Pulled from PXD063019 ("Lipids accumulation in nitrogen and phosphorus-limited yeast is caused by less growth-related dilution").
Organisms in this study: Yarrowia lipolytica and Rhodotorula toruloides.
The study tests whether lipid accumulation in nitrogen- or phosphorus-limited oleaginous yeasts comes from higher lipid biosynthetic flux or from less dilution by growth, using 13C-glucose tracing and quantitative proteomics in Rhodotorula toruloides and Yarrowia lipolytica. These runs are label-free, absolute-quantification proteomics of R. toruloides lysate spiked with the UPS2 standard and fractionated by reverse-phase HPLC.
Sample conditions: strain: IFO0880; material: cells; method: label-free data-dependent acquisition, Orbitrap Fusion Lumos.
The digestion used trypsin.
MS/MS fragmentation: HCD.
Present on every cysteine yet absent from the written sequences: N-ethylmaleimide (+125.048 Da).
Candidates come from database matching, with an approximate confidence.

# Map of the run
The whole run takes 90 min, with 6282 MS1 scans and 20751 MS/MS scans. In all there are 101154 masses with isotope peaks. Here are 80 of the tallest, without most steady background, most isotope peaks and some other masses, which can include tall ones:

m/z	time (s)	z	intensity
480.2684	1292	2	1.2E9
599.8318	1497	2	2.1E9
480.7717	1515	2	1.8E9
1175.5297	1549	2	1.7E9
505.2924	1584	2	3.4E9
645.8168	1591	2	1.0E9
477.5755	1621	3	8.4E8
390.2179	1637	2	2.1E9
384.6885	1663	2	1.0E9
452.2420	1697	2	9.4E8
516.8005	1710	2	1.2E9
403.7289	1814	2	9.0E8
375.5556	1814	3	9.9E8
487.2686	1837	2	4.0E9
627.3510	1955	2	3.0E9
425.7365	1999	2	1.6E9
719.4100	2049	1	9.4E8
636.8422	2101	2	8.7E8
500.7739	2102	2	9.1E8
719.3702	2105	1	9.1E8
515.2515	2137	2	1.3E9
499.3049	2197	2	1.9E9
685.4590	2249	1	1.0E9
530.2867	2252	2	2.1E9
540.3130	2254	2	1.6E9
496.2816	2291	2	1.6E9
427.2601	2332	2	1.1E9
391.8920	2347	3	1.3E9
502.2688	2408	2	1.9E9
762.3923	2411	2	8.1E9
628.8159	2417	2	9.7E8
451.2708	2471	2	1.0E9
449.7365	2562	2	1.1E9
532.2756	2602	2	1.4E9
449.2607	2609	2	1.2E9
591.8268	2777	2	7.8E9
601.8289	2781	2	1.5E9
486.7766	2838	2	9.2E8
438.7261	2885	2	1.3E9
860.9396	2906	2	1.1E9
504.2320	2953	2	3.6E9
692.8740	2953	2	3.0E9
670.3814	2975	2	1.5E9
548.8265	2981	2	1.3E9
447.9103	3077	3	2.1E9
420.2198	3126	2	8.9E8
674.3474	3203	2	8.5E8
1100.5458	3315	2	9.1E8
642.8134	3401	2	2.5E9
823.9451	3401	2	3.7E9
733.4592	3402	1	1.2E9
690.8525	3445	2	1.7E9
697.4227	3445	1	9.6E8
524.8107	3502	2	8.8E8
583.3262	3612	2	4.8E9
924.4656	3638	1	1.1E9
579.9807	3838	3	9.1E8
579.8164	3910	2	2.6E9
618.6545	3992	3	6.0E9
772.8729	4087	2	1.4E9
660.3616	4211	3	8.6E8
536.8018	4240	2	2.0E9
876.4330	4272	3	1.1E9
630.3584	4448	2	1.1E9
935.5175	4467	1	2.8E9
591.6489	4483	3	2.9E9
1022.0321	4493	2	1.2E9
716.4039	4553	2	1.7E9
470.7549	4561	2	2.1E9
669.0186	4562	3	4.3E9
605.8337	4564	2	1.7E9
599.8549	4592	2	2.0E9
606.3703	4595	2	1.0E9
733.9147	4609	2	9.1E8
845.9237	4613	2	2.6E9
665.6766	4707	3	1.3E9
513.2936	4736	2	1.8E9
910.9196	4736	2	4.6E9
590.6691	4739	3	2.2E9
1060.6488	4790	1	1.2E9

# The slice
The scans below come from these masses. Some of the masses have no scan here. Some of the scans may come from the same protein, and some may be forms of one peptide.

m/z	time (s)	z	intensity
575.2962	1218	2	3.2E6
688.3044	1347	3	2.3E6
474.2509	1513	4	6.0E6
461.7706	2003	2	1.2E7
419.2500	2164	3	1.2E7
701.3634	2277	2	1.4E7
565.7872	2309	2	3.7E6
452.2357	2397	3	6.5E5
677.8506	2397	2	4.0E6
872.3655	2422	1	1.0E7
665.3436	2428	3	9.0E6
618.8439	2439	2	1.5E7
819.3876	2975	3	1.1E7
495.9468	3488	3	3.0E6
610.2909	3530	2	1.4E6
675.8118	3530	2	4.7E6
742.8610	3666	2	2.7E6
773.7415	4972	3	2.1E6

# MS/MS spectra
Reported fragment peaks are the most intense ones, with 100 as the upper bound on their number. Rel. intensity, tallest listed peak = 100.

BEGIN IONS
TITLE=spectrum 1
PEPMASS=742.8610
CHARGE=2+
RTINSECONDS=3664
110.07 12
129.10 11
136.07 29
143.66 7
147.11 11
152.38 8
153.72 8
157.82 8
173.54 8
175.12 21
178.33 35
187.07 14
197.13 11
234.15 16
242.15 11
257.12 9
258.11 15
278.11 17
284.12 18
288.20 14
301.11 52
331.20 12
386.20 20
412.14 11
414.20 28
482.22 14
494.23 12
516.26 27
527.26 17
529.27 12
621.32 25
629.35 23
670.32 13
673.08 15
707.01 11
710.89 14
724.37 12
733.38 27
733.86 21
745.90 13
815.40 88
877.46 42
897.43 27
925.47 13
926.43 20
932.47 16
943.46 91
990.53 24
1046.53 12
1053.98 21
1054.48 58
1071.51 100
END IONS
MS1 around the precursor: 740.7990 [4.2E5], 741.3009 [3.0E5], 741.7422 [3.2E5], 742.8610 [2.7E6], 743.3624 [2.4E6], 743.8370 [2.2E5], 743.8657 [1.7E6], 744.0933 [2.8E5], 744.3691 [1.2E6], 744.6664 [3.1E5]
Hits:
- DAGGLQQGEICLR, very strong
Peaks accounted for: 175.12 [y(1)], 187.07 [b(2)], 257.12 [int. QQ], 288.20 [y(2)], 301.11 [b(4)], 414.20 [b(5)], 516.26 [y(3)], 527.26 [y(8)-H2O 2+], 621.32 [y(10) 2+], 629.35 [y(4)], 670.32 [b(7)], 733.86 [precursor-H2O 2+], 815.40 [y(6)], 925.47 [y(7)-H2O], 926.43 [y(7)-NH3], 943.46 [y(7)], 1054.48 [y(8)-NH3], 1071.51 [y(8)]

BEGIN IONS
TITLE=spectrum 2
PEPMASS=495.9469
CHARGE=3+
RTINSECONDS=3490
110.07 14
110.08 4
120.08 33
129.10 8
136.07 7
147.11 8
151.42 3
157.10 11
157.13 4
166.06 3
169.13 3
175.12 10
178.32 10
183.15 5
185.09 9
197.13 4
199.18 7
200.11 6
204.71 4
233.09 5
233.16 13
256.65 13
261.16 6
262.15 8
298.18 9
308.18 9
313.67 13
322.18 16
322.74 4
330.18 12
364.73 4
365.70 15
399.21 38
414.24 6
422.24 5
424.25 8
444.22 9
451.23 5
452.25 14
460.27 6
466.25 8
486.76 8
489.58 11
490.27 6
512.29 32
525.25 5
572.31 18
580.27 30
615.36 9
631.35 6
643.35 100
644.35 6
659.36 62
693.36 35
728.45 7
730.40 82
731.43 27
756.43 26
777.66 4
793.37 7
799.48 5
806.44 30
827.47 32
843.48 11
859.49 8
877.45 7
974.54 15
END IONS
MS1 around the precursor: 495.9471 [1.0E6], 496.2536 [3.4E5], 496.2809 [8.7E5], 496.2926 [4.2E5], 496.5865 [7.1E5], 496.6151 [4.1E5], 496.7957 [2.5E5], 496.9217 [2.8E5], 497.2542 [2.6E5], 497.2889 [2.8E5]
Hits:
- SRLTNALAFLHSR, very strong
Peaks accounted for: 110.07 [imm H], 120.08 [imm F], 175.12 [y(1)], 200.11 [y(3) 2+], 233.16 [int. FL-CO], 256.65 [y(4) 2+], 261.16 [int. FL], 262.15 [y(2)], 313.67 [b(6)-NH3 2+], 322.18 [b(6) 2+], 330.18 [y(5) 2+], 365.70 [y(6) 2+], 399.21 [y(3)], 414.24 [b(8) 2+], 422.24 [y(7) 2+], 490.27 [precursor-NH3 3+], 512.29 [y(4)], 572.31 [b(5)], 615.36 [a(6)], 643.35 [b(6)], 659.36 [y(5)], 730.40 [y(6)], 756.43 [b(7)], 799.48 [a(8)], 827.47 [b(8)], 843.48 [y(7)], 974.54 [b(9)]

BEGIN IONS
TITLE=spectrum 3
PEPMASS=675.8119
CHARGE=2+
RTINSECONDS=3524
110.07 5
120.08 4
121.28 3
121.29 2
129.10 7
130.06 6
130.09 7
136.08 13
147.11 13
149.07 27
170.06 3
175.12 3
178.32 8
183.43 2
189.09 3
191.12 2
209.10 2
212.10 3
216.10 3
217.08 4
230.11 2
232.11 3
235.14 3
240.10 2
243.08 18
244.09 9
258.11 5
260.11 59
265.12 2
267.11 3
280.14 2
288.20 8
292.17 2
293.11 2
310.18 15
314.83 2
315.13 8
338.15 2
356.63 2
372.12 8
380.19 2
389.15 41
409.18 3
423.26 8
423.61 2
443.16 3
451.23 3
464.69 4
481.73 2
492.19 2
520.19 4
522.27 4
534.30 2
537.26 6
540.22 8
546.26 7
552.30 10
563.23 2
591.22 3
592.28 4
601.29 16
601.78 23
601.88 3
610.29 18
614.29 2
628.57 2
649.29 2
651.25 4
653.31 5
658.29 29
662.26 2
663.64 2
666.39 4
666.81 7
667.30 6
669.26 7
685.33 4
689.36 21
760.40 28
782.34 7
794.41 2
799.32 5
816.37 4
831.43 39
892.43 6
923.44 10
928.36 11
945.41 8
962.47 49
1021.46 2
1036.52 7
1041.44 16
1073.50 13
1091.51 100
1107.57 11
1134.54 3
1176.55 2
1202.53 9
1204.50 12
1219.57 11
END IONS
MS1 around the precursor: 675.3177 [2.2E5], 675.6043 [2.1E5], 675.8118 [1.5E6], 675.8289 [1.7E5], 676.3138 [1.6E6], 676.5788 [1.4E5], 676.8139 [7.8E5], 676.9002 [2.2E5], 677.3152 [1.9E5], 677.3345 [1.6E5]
Hits:
- MQEMAAHELYK, very strong
Peaks accounted for: 110.07 [imm H], 129.10 [y(1)-H2O], 130.09 [y(1)-NH3], 136.08 [imm Y], 147.11 [y(1)], 209.10 [int. AH], 230.11 [int. QE-CO], 232.11 [a(2)], 240.10 [int. QE-H2O], 243.08 [b(2)-NH3], 258.11 [int. QE], 260.11 [b(2)], 267.11 [int. HE], 280.14 [int. AAH], 292.17 [y(2)-H2O], 310.18 [y(2)], 338.15 [int. AHE], 372.12 [b(3)-NH3], 380.19 [int. HEL], 389.15 [b(3)], 409.18 [int. AAHE], 423.26 [y(3)], 451.23 [int. AHEL], 464.69 [b(8) 2+], 481.73 [y(8) 2+], 520.19 [b(4)], 534.30 [y(4)-H2O], 537.26 [y(9)-H2O 2+], 546.26 [y(9) 2+], 552.30 [y(4)], 563.23 [a(5)], 591.22 [b(5)], 601.29 [y(10)-H2O 2+], 601.78 [y(10)-NH3 2+], 610.29 [y(10) 2+], 662.26 [b(6)], 666.81 [precursor-H2O 2+], 667.30 [precursor-NH3 2+], 689.36 [y(5)], 760.40 [y(6)], 799.32 [b(7)], 831.43 [y(7)], 928.36 [b(8)], 962.47 [y(8)], 1041.44 [b(9)], 1073.50 [y(9)-H2O], 1091.51 [y(9)], 1202.53 [y(10)-NH3], 1204.50 [b(10)], 1219.57 [y(10)]

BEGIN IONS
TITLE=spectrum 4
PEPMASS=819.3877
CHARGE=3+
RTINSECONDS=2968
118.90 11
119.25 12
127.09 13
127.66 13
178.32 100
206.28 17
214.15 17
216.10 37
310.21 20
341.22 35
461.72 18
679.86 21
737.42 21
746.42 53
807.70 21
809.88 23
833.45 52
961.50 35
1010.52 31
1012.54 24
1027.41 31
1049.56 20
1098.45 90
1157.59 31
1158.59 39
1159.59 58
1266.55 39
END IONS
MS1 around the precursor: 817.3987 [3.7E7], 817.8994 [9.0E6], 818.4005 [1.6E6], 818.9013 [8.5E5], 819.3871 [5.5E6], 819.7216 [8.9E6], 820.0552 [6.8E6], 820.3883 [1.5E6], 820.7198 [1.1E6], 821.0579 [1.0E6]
Hits:
- IEDDGSMHAAAPATQQSGAALVGMK, strong
Peaks accounted for: 216.10 [int. SGA], 341.22 [int. ALVG], 679.86 [y(14) 2+], 746.42 [y(8)], 833.45 [y(9)], 961.50 [y(10)], 1027.41 [b(10)], 1098.45 [b(11)], 1266.55 [b(13)]

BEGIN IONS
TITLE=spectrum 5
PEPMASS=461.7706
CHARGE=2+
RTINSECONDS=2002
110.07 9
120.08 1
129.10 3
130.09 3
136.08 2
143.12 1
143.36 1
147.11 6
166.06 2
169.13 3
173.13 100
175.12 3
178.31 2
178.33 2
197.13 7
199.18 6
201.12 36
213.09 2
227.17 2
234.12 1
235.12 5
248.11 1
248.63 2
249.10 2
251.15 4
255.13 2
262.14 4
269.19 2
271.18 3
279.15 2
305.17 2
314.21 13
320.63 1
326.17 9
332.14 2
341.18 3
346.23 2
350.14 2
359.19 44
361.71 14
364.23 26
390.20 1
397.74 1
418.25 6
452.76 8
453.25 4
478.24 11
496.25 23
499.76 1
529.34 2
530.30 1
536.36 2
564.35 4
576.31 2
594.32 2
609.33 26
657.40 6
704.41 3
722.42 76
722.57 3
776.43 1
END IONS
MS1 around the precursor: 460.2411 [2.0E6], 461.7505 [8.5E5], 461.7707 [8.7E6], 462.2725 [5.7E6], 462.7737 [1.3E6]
Hits:
- SLLIHPDK, very strong
Peaks accounted for: 110.07 [imm H], 129.10 [y(1)-H2O], 130.09 [y(1)-NH3], 147.11 [y(1)], 173.13 [a(2)], 199.18 [int. LL-CO], 201.12 [b(2)], 213.09 [int. PD], 227.17 [int. LL], 235.12 [int. HP], 248.63 [y(4) 2+], 251.15 [int. IH], 262.14 [y(2)], 305.17 [y(5) 2+], 314.21 [b(3)], 341.18 [y(3)-H2O], 350.14 [int. HPD], 359.19 [y(3)], 361.71 [y(6) 2+], 364.23 [int. LIH], 418.25 [y(7) 2+], 452.76 [precursor-H2O 2+], 453.25 [precursor-NH3 2+], 478.24 [y(4)-H2O], 496.25 [y(4)], 564.35 [b(5)], 609.33 [y(5)], 704.41 [y(6)-H2O], 722.42 [y(6)], 776.43 [b(7)]

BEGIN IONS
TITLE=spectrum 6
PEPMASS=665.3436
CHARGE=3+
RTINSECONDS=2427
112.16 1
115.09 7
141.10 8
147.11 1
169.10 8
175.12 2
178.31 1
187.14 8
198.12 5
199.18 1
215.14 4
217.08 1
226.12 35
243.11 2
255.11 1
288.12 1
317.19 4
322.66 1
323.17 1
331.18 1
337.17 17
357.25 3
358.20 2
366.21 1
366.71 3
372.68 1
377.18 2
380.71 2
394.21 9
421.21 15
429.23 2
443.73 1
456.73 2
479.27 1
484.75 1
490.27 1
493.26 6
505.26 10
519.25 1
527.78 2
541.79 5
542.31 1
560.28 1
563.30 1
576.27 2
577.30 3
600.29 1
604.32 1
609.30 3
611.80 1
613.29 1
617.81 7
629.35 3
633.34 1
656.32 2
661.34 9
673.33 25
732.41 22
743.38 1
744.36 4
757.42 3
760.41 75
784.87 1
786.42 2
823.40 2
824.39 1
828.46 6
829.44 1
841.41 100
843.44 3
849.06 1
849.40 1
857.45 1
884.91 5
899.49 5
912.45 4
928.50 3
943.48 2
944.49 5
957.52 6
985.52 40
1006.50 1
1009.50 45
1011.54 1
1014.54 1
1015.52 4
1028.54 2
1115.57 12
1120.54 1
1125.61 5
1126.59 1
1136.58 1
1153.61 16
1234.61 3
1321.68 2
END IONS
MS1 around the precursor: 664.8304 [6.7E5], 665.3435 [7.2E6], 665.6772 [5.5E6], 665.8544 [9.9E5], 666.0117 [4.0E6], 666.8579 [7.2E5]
Hits:
- SRFVNGVPQPAPAPGSDAAR, very strong
Peaks accounted for: 141.10 [int. PA-CO], 169.10 [int. PA], 175.12 [y(1)], 198.12 [int. PQ-CO], 226.12 [int. PQ], 317.19 [y(3)], 322.66 [b(6)-NH3 2+], 323.17 [int. PQP], 331.18 [b(6) 2+], 337.17 [y(7) 2+], 372.68 [y(8) 2+], 380.71 [b(7) 2+], 394.21 [int. PQPA], 421.21 [y(9) 2+], 429.23 [b(8) 2+], 456.73 [y(10) 2+], 484.75 [b(9)-NH3 2+], 490.27 [b(4)], 493.26 [b(9) 2+], 505.26 [y(11) 2+], 519.25 [y(5)], 541.79 [b(10) 2+], 560.28 [y(12)-H2O 2+], 576.27 [y(6)], 577.30 [b(11) 2+], 604.32 [b(5)], 609.30 [y(13)-NH3 2+], 617.81 [y(13) 2+], 633.34 [a(6)], 661.34 [b(6)], 673.33 [y(7)], 732.41 [a(7)], 743.38 [b(7)-NH3], 744.36 [y(8)], 760.41 [b(7)], 823.40 [y(9)-H2O], 824.39 [y(9)-NH3], 841.41 [y(9)], 857.45 [b(8)], 912.45 [y(10)], 957.52 [a(9)], 985.52 [b(9)], 1009.50 [y(11)], 1120.54 [y(12)-NH3], 1125.61 [a(11)], 1136.58 [b(11)-NH3], 1153.61 [b(11)], 1234.61 [y(13)]
Apparently also in the isolation window: TLSEAAQSANPIK (2+, m/z 665.35): 147.11 [y(1)], 215.14 [b(2)], 357.25 [y(3)], 757.42 [y(7)], 828.46 [y(8)], 899.49 [y(9)], 1028.54 [y(10)], 1115.57 [y(11)]

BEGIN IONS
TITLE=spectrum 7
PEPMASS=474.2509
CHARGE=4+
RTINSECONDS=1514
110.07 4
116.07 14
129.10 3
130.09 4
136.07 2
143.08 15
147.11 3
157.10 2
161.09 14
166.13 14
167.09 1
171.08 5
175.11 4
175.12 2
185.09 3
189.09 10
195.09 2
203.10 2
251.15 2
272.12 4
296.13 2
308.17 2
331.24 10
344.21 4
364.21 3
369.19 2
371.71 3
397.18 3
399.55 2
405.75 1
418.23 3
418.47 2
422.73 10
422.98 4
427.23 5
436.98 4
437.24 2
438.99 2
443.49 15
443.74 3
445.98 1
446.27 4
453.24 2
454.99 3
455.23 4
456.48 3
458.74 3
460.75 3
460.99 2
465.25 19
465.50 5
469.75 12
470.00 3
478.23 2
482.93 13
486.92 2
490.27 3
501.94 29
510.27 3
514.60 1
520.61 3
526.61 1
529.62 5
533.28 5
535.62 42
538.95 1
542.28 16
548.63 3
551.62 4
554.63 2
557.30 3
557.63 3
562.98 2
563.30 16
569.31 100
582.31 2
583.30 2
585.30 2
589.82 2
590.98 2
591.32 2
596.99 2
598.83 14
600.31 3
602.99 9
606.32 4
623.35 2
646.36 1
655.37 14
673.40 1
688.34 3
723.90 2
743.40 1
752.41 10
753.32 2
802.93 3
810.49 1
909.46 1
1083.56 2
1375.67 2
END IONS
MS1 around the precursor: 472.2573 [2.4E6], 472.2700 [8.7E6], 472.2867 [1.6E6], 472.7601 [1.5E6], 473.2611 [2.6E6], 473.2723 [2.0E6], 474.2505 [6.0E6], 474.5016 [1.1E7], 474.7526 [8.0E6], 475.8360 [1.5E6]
Hits: unidentified

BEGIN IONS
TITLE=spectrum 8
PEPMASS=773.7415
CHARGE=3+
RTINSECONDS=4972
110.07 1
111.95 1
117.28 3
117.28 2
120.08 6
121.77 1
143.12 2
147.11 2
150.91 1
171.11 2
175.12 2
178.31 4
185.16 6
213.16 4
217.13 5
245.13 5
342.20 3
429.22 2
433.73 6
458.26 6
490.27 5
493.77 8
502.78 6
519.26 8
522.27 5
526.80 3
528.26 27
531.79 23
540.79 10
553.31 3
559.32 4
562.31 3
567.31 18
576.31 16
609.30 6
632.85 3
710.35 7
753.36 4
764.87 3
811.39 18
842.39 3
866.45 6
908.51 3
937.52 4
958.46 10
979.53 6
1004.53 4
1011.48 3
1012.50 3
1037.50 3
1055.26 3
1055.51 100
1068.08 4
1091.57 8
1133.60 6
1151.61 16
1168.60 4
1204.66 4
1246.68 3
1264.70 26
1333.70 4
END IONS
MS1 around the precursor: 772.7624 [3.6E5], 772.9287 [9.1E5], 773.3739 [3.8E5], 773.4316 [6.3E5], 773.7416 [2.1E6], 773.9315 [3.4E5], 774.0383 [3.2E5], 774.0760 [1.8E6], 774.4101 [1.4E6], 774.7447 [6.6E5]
Hits:
- FPAGATHALLTALPFTTSPSYR, very strong
Peaks accounted for: 110.07 [imm H], 120.08 [imm F], 175.12 [y(1)], 217.13 [a(2)], 245.13 [b(2)], 433.73 [b(9) 2+], 490.27 [b(10) 2+], 519.26 [y(9)-H2O 2+], 522.27 [y(4)], 528.26 [y(9) 2+], 531.79 [b(11)-H2O 2+], 540.79 [b(11) 2+], 567.31 [b(12)-H2O 2+], 576.31 [b(12) 2+], 609.30 [y(5)], 632.85 [b(13) 2+], 710.35 [y(6)], 753.36 [b(8)], 811.39 [y(7)], 866.45 [b(9)], 958.46 [y(8)], 979.53 [b(10)], 1037.50 [y(9)-H2O], 1055.51 [y(9)], 1133.60 [b(12)-H2O], 1151.61 [b(12)], 1168.60 [y(10)], 1246.68 [b(13)-H2O], 1264.70 [b(13)]

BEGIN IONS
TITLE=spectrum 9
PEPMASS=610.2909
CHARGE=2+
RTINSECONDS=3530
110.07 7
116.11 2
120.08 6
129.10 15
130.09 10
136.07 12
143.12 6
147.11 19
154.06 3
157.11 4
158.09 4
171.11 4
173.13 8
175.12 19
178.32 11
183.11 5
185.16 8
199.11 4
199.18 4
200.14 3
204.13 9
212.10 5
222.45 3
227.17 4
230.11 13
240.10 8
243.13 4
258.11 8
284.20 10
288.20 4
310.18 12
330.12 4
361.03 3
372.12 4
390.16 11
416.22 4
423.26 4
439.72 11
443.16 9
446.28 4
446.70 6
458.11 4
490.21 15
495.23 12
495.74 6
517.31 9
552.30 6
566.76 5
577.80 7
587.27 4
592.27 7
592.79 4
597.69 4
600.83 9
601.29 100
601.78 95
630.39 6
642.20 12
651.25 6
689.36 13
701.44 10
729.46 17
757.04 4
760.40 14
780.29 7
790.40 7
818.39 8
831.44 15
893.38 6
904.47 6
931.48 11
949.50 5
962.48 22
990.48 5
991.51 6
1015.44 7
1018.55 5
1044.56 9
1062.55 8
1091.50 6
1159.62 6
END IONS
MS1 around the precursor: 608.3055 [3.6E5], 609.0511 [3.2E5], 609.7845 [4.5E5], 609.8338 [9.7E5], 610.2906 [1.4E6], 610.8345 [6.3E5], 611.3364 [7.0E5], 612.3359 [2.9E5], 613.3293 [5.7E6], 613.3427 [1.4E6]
Against scan 3, this peptide measures about 131.04 Da lighter. The two peak together, so the shorter may have broken off the longer in the ion source. The peaks in common include scan 3's y(1), y(2), y(3), y(4), y(5), y(6), y(7) and y(8). Moved by the same mass, divided by the ion's charge: that scan's b(3) to 258.11 (b(2) here), y(8) 2+ to 416.22 (y(7) 2+ here).
Hits:
- QEMAAHELYK, very strong
Peaks accounted for: 110.07 [imm H], 129.10 [y(1)-H2O], 130.09 [y(1)-NH3], 136.07 [imm Y], 147.11 [y(1)], 230.11 [a(2)], 240.10 [b(2)-H2O], 243.13 [int. EL], 258.11 [b(2)], 310.18 [y(2)], 372.12 [b(3)-NH3], 390.16 [b(7)-H2O 2+], 416.22 [y(7) 2+], 423.26 [y(3)], 443.16 [b(4)-NH3], 446.70 [b(8)-H2O 2+], 552.30 [y(4)], 601.29 [precursor-H2O 2+], 601.78 [precursor-NH3 2+], 651.25 [b(6)-NH3], 689.36 [y(5)], 760.40 [y(6)], 780.29 [b(7)-NH3], 831.44 [y(7)], 893.38 [b(8)-NH3], 962.48 [y(8)]

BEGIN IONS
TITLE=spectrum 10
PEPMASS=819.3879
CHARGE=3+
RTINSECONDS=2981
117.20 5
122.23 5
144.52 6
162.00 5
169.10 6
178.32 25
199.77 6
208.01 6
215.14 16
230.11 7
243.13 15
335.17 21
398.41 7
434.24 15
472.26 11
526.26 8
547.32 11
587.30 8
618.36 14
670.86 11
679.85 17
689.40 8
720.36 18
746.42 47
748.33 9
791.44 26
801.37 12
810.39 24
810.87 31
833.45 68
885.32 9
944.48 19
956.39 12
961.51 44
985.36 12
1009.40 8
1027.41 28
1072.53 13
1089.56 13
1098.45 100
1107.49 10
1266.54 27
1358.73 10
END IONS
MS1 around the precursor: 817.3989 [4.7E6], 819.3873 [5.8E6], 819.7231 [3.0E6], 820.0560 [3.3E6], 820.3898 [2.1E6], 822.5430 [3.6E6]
The same precursor as scan 4 and at about the same time. Shared peaks include scan 4's b(10), b(11), b(13), y(8), y(9), y(10) and y(14) 2+.
Hits:
- IEDDGSMHAAAPATQQSGAALVGMK, very strong
Peaks accounted for: 169.10 [int. AP], 215.14 [a(2)], 230.11 [int. TQ], 243.13 [b(2)], 335.17 [y(3)], 434.24 [y(4)], 472.26 [y(10)-H2O 2+], 526.26 [int. PATQQ], 547.32 [y(5)], 587.30 [y(12)-NH3 2+], 618.36 [y(6)], 670.86 [y(14)-H2O 2+], 679.85 [y(14) 2+], 689.40 [y(7)], 746.42 [y(8)], 748.33 [b(15) 2+], 833.45 [y(9)], 944.48 [y(10)-NH3], 956.39 [b(9)], 961.51 [y(10)], 1009.40 [b(10)-H2O], 1027.41 [b(10)], 1072.53 [y(11)-NH3], 1089.56 [y(11)], 1098.45 [b(11)], 1266.54 [b(13)]

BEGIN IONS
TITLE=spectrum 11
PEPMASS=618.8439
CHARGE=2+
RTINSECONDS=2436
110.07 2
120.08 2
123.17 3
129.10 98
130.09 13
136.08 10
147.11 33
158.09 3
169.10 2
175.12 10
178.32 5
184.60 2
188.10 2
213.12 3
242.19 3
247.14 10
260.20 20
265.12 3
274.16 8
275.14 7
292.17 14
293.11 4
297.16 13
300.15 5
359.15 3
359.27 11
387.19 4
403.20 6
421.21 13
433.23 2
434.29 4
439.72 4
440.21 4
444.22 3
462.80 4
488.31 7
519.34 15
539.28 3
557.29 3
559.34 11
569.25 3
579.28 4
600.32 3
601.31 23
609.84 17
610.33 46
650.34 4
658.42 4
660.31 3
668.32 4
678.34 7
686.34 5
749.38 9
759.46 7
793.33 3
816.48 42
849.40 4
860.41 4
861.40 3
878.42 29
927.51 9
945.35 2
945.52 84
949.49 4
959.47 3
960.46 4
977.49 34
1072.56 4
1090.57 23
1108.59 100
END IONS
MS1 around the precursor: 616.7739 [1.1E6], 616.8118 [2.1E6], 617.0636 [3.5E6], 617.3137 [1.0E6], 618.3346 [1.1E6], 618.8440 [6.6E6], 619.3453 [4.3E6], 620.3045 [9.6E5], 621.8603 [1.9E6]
Hits:
- KYEGTVAEVLK, very strong
Peaks accounted for: 129.10 [y(1)-H2O], 130.09 [y(1)-NH3], 136.08 [imm Y], 147.11 [y(1)], 242.19 [y(2)-H2O], 260.20 [y(2)], 265.12 [int. YE-CO], 274.16 [b(2)-H2O], 275.14 [b(2)-NH3], 292.17 [b(2)], 293.11 [int. YE], 300.15 [int. VAE], 359.27 [y(3)], 387.19 [int. EGTV], 403.20 [b(3)-H2O], 421.21 [b(3)], 439.72 [b(8) 2+], 440.21 [b(8) 2+ iso1], 488.31 [y(4)], 559.34 [y(5)], 579.28 [b(5)], 609.84 [precursor-H2O 2+], 610.33 [precursor-NH3 2+], 658.42 [y(6)], 678.34 [b(6)], 749.38 [b(7)], 759.46 [y(7)], 816.48 [y(8)], 860.41 [b(8)-H2O], 861.40 [b(8)-NH3], 878.42 [b(8)], 927.51 [y(9)-H2O], 945.52 [y(9)], 959.47 [b(9)-H2O], 960.46 [b(9)-NH3], 977.49 [b(9)], 1072.56 [b(10)-H2O], 1090.57 [b(10)], 1108.59 [y(10)]

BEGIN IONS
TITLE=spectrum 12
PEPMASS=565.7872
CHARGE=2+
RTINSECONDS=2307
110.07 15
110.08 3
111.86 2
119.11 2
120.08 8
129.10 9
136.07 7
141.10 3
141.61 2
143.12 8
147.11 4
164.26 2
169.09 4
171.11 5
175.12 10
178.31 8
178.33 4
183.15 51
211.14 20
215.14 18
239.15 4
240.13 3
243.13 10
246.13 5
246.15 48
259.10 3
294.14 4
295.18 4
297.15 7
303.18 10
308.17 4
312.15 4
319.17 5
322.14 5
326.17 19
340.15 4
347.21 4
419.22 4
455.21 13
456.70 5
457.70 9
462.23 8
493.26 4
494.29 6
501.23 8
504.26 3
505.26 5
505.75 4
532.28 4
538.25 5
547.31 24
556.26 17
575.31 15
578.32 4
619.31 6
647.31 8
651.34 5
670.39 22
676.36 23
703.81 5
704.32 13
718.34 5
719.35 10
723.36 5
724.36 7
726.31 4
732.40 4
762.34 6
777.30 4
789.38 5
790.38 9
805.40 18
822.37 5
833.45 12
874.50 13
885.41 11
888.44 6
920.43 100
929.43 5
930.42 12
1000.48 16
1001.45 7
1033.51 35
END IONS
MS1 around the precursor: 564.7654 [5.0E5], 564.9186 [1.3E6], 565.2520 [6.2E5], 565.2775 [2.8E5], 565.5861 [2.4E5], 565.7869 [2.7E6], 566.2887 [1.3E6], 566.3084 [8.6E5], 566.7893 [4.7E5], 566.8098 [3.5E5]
Hits:
- PLDETITDAR, very strong
Peaks accounted for: 175.12 [y(1)], 183.15 [a(2)], 211.14 [b(2)], 215.14 [int. TI], 246.15 [y(2)], 326.17 [b(3)], 455.21 [b(4)], 462.23 [y(4)], 538.25 [b(5)-H2O], 556.26 [b(5)], 575.31 [y(5)], 676.36 [y(6)], 805.40 [y(7)], 885.41 [b(8)], 920.43 [y(8)], 1033.51 [y(9)]

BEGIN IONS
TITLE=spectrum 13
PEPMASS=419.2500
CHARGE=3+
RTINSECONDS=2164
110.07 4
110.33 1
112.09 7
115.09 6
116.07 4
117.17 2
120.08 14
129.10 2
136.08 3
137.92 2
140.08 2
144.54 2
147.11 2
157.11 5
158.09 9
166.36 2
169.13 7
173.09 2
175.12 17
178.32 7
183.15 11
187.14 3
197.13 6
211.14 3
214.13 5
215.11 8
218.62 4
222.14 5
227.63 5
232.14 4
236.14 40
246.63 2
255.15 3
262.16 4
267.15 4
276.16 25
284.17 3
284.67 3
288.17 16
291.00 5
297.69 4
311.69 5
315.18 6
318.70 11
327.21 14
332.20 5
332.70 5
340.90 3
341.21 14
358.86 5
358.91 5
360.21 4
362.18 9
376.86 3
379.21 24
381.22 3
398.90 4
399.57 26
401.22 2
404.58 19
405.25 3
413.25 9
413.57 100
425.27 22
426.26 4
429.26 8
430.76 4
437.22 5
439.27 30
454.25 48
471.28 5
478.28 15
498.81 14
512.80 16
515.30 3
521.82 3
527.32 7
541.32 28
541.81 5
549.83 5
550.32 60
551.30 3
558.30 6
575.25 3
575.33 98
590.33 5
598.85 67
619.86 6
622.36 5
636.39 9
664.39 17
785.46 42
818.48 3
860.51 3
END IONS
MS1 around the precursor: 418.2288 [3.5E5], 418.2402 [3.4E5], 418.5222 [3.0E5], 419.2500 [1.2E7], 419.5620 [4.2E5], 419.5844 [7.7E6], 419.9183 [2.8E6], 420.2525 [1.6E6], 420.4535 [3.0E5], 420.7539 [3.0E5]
Hits:
- RGTRPLPVFGR, very strong
Peaks accounted for: 112.09 [imm R-NH3], 120.08 [imm F], 157.11 [y(1)-H2O], 158.09 [b(3) 2+], 169.13 [int. PV-CO], 175.12 [y(1)], 183.15 [int. PL-CO], 197.13 [int. PV], 211.14 [int. PL], 214.13 [b(2)], 215.11 [y(2)-NH3], 227.63 [b(4)-NH3 2+], 232.14 [y(2)], 236.14 [b(4) 2+], 276.16 [b(5)-NH3 2+], 288.17 [y(5) 2+], 315.18 [b(3)], 332.20 [b(6)-H2O 2+], 332.70 [b(6)-NH3 2+], 341.21 [b(6) 2+], 362.18 [y(3)-NH3], 379.21 [y(3)], 381.22 [b(7)-NH3 2+], 401.22 [int. PVFG], 413.25 [precursor-H2O 3+], 413.57 [precursor-NH3 3+], 430.76 [b(8)-NH3 2+], 439.27 [b(8) 2+], 454.25 [b(4)-NH3], 471.28 [b(4)], 478.28 [y(4)], 512.80 [b(9) 2+], 521.82 [y(9) 2+], 541.32 [b(10) 2+], 541.81 [y(10)-NH3 2+], 550.32 [y(10) 2+], 551.30 [b(5)-NH3], 558.30 [y(5)-NH3], 575.33 [y(5)], 664.39 [b(6)-NH3], 785.46 [y(7)], 860.51 [b(8)-NH3]

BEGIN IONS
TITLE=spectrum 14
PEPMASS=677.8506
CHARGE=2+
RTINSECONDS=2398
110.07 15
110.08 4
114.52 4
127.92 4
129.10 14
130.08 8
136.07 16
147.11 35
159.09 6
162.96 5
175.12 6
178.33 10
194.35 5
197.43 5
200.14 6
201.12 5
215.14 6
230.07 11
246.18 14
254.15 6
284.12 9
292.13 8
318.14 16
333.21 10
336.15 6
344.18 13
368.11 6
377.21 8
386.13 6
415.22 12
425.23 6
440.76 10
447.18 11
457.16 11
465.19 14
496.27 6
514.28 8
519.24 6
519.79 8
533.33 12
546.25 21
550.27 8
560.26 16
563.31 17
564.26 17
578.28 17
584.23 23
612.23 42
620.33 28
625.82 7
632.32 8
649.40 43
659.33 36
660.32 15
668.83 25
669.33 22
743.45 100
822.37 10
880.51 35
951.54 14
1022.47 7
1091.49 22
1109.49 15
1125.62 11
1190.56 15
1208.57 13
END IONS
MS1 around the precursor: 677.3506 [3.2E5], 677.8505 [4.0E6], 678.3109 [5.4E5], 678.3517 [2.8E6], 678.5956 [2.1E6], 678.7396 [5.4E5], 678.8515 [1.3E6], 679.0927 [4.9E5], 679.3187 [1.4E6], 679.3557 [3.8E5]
Hits:
- DNSSAHPISLSVK, very strong
Peaks accounted for: 110.07 [imm H], 129.10 [y(1)-H2O], 130.08 [y(1)-NH3], 147.11 [y(1)], 201.12 [int. IS], 230.07 [b(2)], 246.18 [y(2)], 333.21 [y(3)], 386.13 [b(4)-H2O], 440.76 [y(8) 2+], 457.16 [b(5)-H2O], 519.79 [y(10) 2+], 533.33 [y(5)], 546.25 [b(11)-H2O 2+], 563.31 [y(11) 2+], 584.23 [a(6)], 612.23 [b(6)], 620.33 [y(12) 2+], 668.83 [precursor-H2O 2+], 669.33 [precursor-NH3 2+], 743.45 [y(7)], 822.37 [b(8)], 880.51 [y(8)], 951.54 [y(9)], 1022.47 [b(10)], 1091.49 [b(11)-H2O], 1109.49 [b(11)], 1125.62 [y(11)], 1190.56 [b(12)-H2O], 1208.57 [b(12)]

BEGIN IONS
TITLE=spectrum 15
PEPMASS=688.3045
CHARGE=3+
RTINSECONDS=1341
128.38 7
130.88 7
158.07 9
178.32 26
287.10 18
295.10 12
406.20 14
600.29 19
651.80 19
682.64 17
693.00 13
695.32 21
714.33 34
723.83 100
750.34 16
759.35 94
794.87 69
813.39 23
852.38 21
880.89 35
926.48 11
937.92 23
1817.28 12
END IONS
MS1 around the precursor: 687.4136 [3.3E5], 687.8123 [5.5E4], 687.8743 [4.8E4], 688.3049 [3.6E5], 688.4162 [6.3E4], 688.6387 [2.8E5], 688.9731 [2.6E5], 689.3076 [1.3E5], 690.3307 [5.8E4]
Hits:
- STNGDAAGSDSSSLVNGHSSGR, very strong
Peaks accounted for: 287.10 [int. NGD], 406.20 [y(4)], 600.29 [y(6)], 651.80 [y(13) 2+], 682.64 [precursor-NH3 3+], 695.32 [y(14) 2+], 714.33 [y(7)], 723.83 [y(15) 2+], 750.34 [y(16)-H2O 2+], 759.35 [y(16) 2+], 794.87 [y(17) 2+], 813.39 [y(8)], 852.38 [y(18) 2+], 880.89 [y(19) 2+], 926.48 [y(9)], 937.92 [y(20) 2+]

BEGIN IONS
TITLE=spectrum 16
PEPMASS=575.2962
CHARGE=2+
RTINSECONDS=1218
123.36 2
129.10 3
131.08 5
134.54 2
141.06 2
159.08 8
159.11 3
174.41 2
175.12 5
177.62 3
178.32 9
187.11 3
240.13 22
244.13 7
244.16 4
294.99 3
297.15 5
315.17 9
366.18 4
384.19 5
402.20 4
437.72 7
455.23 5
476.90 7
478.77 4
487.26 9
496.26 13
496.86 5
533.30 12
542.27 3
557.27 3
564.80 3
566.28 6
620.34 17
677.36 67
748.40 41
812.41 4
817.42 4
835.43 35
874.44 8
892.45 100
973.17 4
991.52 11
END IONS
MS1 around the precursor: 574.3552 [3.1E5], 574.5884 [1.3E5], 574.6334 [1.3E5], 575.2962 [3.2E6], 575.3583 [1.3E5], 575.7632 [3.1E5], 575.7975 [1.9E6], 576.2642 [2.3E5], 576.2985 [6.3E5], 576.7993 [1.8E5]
Hits:
- ASVGSAGSGSTIR, very strong
Peaks accounted for: 131.08 [a(2)], 141.06 [b(2)-H2O], 159.08 [b(2)], 159.11 [int. SV-CO], 175.12 [y(1)], 187.11 [int. SV], 240.13 [b(3)-H2O], 244.13 [int. SVG], 297.15 [b(4)-H2O], 315.17 [b(4)], 384.19 [b(5)-H2O], 402.20 [b(5)], 437.72 [y(10)-H2O 2+], 455.23 [b(6)-H2O], 487.26 [y(11)-H2O 2+], 496.26 [y(11) 2+], 533.30 [y(5)], 620.34 [y(6)], 677.36 [y(7)], 748.40 [y(8)], 817.42 [y(9)-H2O], 835.43 [y(9)], 874.44 [y(10)-H2O], 892.45 [y(10)], 991.52 [y(11)]

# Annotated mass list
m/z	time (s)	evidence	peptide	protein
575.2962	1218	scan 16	ASVGSAGSGSTIR	Autophagy-related protein 14 (A0A2T0A8W6)
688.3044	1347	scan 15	STNGDAAGSDSSSLVNGHSSGR	Autophagy-related protein 14 (A0A2T0A8W6)
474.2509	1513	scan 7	unlabelled	-
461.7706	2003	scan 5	SLLIHPDK	Chaperone regulator (A0A0K3CEW6)
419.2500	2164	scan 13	RGTRPLPVFGR	BY PROTMAP: gi|472581860|gb|EMS19575.1| long-chain acyl-CoA synthetase [Rhodosporidium toruloides NP11] gi|647402599|emb|CDR48832.1| RHTO0S20e02344g1_1 [Rhodosporidium toruloides] (A0A0K3CPQ0)
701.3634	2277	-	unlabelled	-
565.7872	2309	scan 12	PLDETITDAR	Chaperone regulator (A0A0K3CEW6)
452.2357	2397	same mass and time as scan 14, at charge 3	DNSSAHPISLSVK	Autophagy-related protein 14 (A0A2T0A8W6)
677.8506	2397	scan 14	DNSSAHPISLSVK	Autophagy-related protein 14 (A0A2T0A8W6)
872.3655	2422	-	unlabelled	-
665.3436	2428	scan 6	SRFVNGVPQPAPAPGSDAAR	BY PROTMAP: gi|472582150|gb|EMS19846.1| Phox-like domain-containing protein [Rhodosporidium toruloides NP11] gi|647399748|emb|CDR44739.1| RHTO0S09e08174g1_1 [Rhodosporidium toruloides] (A0A0K3CJ04)
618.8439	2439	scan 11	KYEGTVAEVLK	BY PROTMAP: gi|472586600|gb|EMS24119.1| endothelin-converting enzyme, metalloendopeptidase [Rhodosporidium toruloides NP11] gi|647398005|emb|CDR41541.1| RHTO0S06e02828g1_1 [Rhodosporidium toruloides] (A0A0K3CFK0)
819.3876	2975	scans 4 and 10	IEDDGSMHAAAPATQQSGAALVGMK	BY PROTMAP: gi|472582150|gb|EMS19846.1| Phox-like domain-containing protein [Rhodosporidium toruloides NP11] gi|647399748|emb|CDR44739.1| RHTO0S09e08174g1_1 [Rhodosporidium toruloides] (A0A0K3CJ04)
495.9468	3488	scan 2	SRLTNALAFLHSR	BY PROTMAP: gi|472586600|gb|EMS24119.1| endothelin-converting enzyme, metalloendopeptidase [Rhodosporidium toruloides NP11] gi|647398005|emb|CDR41541.1| RHTO0S06e02828g1_1 [Rhodosporidium toruloides] (A0A0K3CFK0)
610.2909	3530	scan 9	QEMAAHELYK	BY PROTMAP: gi|472585335|gb|EMS22889.1| CCR4-NOT transcription complex subunit 2 [Rhodosporidium toruloides NP11] gi|647399555|emb|CDR44413.1| RHTO0S09e03906g1_1 [Rhodosporidium toruloides] (A0A0K3CM99)
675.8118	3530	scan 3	MQEMAAHELYK	BY PROTMAP: gi|472585335|gb|EMS22889.1| CCR4-NOT transcription complex subunit 2 [Rhodosporidium toruloides NP11] gi|647399555|emb|CDR44413.1| RHTO0S09e03906g1_1 [Rhodosporidium toruloides] (A0A0K3CM99)
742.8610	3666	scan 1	DAGGLQQGEICLR	BY PROTMAP: gi|472581860|gb|EMS19575.1| long-chain acyl-CoA synthetase [Rhodosporidium toruloides NP11] gi|647402599|emb|CDR48832.1| RHTO0S20e02344g1_1 [Rhodosporidium toruloides] (A0A0K3CPQ0)
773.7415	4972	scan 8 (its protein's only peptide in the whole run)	FPAGATHALLTALPFTTSPSYR	Pyridoxal-5'-phosphate-dependent protein beta subunit (A0A0K3CMZ6) (rests on one peptide)

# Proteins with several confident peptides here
- Scans 1 and 13: 2 peptides of BY PROTMAP: gi|472581860|gb|EMS19575.1| long-chain acyl-CoA synthetase [Rhodosporidium toruloides NP11] gi|647402599|emb|CDR48832.1| RHTO0S20e02344g1_1 [Rhodosporidium toruloides] (FGENESH: predicted gene_15.100, A0A0K3CPQ0). These scans cover residues 381-391 and 492-504 of its 696 residues.
- Scans 2 and 11: 2 peptides of BY PROTMAP: gi|472586600|gb|EMS24119.1| endothelin-converting enzyme, metalloendopeptidase [Rhodosporidium toruloides NP11] gi|647398005|emb|CDR41541.1| RHTO0S06e02828g1_1 [Rhodosporidium toruloides] (FGENESH: predicted gene_3.298, A0A0K3CFK0). These scans cover residues 313-325 and 371-381 of its 879 residues.
- Scans 3 and 9: 2 peptides of BY PROTMAP: gi|472585335|gb|EMS22889.1| CCR4-NOT transcription complex subunit 2 [Rhodosporidium toruloides NP11] gi|647399555|emb|CDR44413.1| RHTO0S09e03906g1_1 [Rhodosporidium toruloides] (FGENESH: predicted gene_11.184, A0A0K3CM99). These scans cover residues 445-455 of its 515 residues.
- Scans 4, 6 and 10: 2 peptides of BY PROTMAP: gi|472582150|gb|EMS19846.1| Phox-like domain-containing protein [Rhodosporidium toruloides NP11] gi|647399748|emb|CDR44739.1| RHTO0S09e08174g1_1 [Rhodosporidium toruloides] (FGENESH: predicted gene_11.6, A0A0K3CJ04). These scans cover residues 113-132 and 230-254 of its 988 residues.
- Scans 5 and 12: 2 peptides of Chaperone regulator (FGENESH: predicted gene_3.53, A0A0K3CEW6). These scans cover residues 103-110 and 138-147 of its 260 residues.
- Scans 14, 15 and 16: 3 peptides of Autophagy-related protein 14 (AAT19DRAFT_14813, A0A2T0A8W6). These scans cover residues 176-188, 943-964 and 984-996 of its 1064 residues.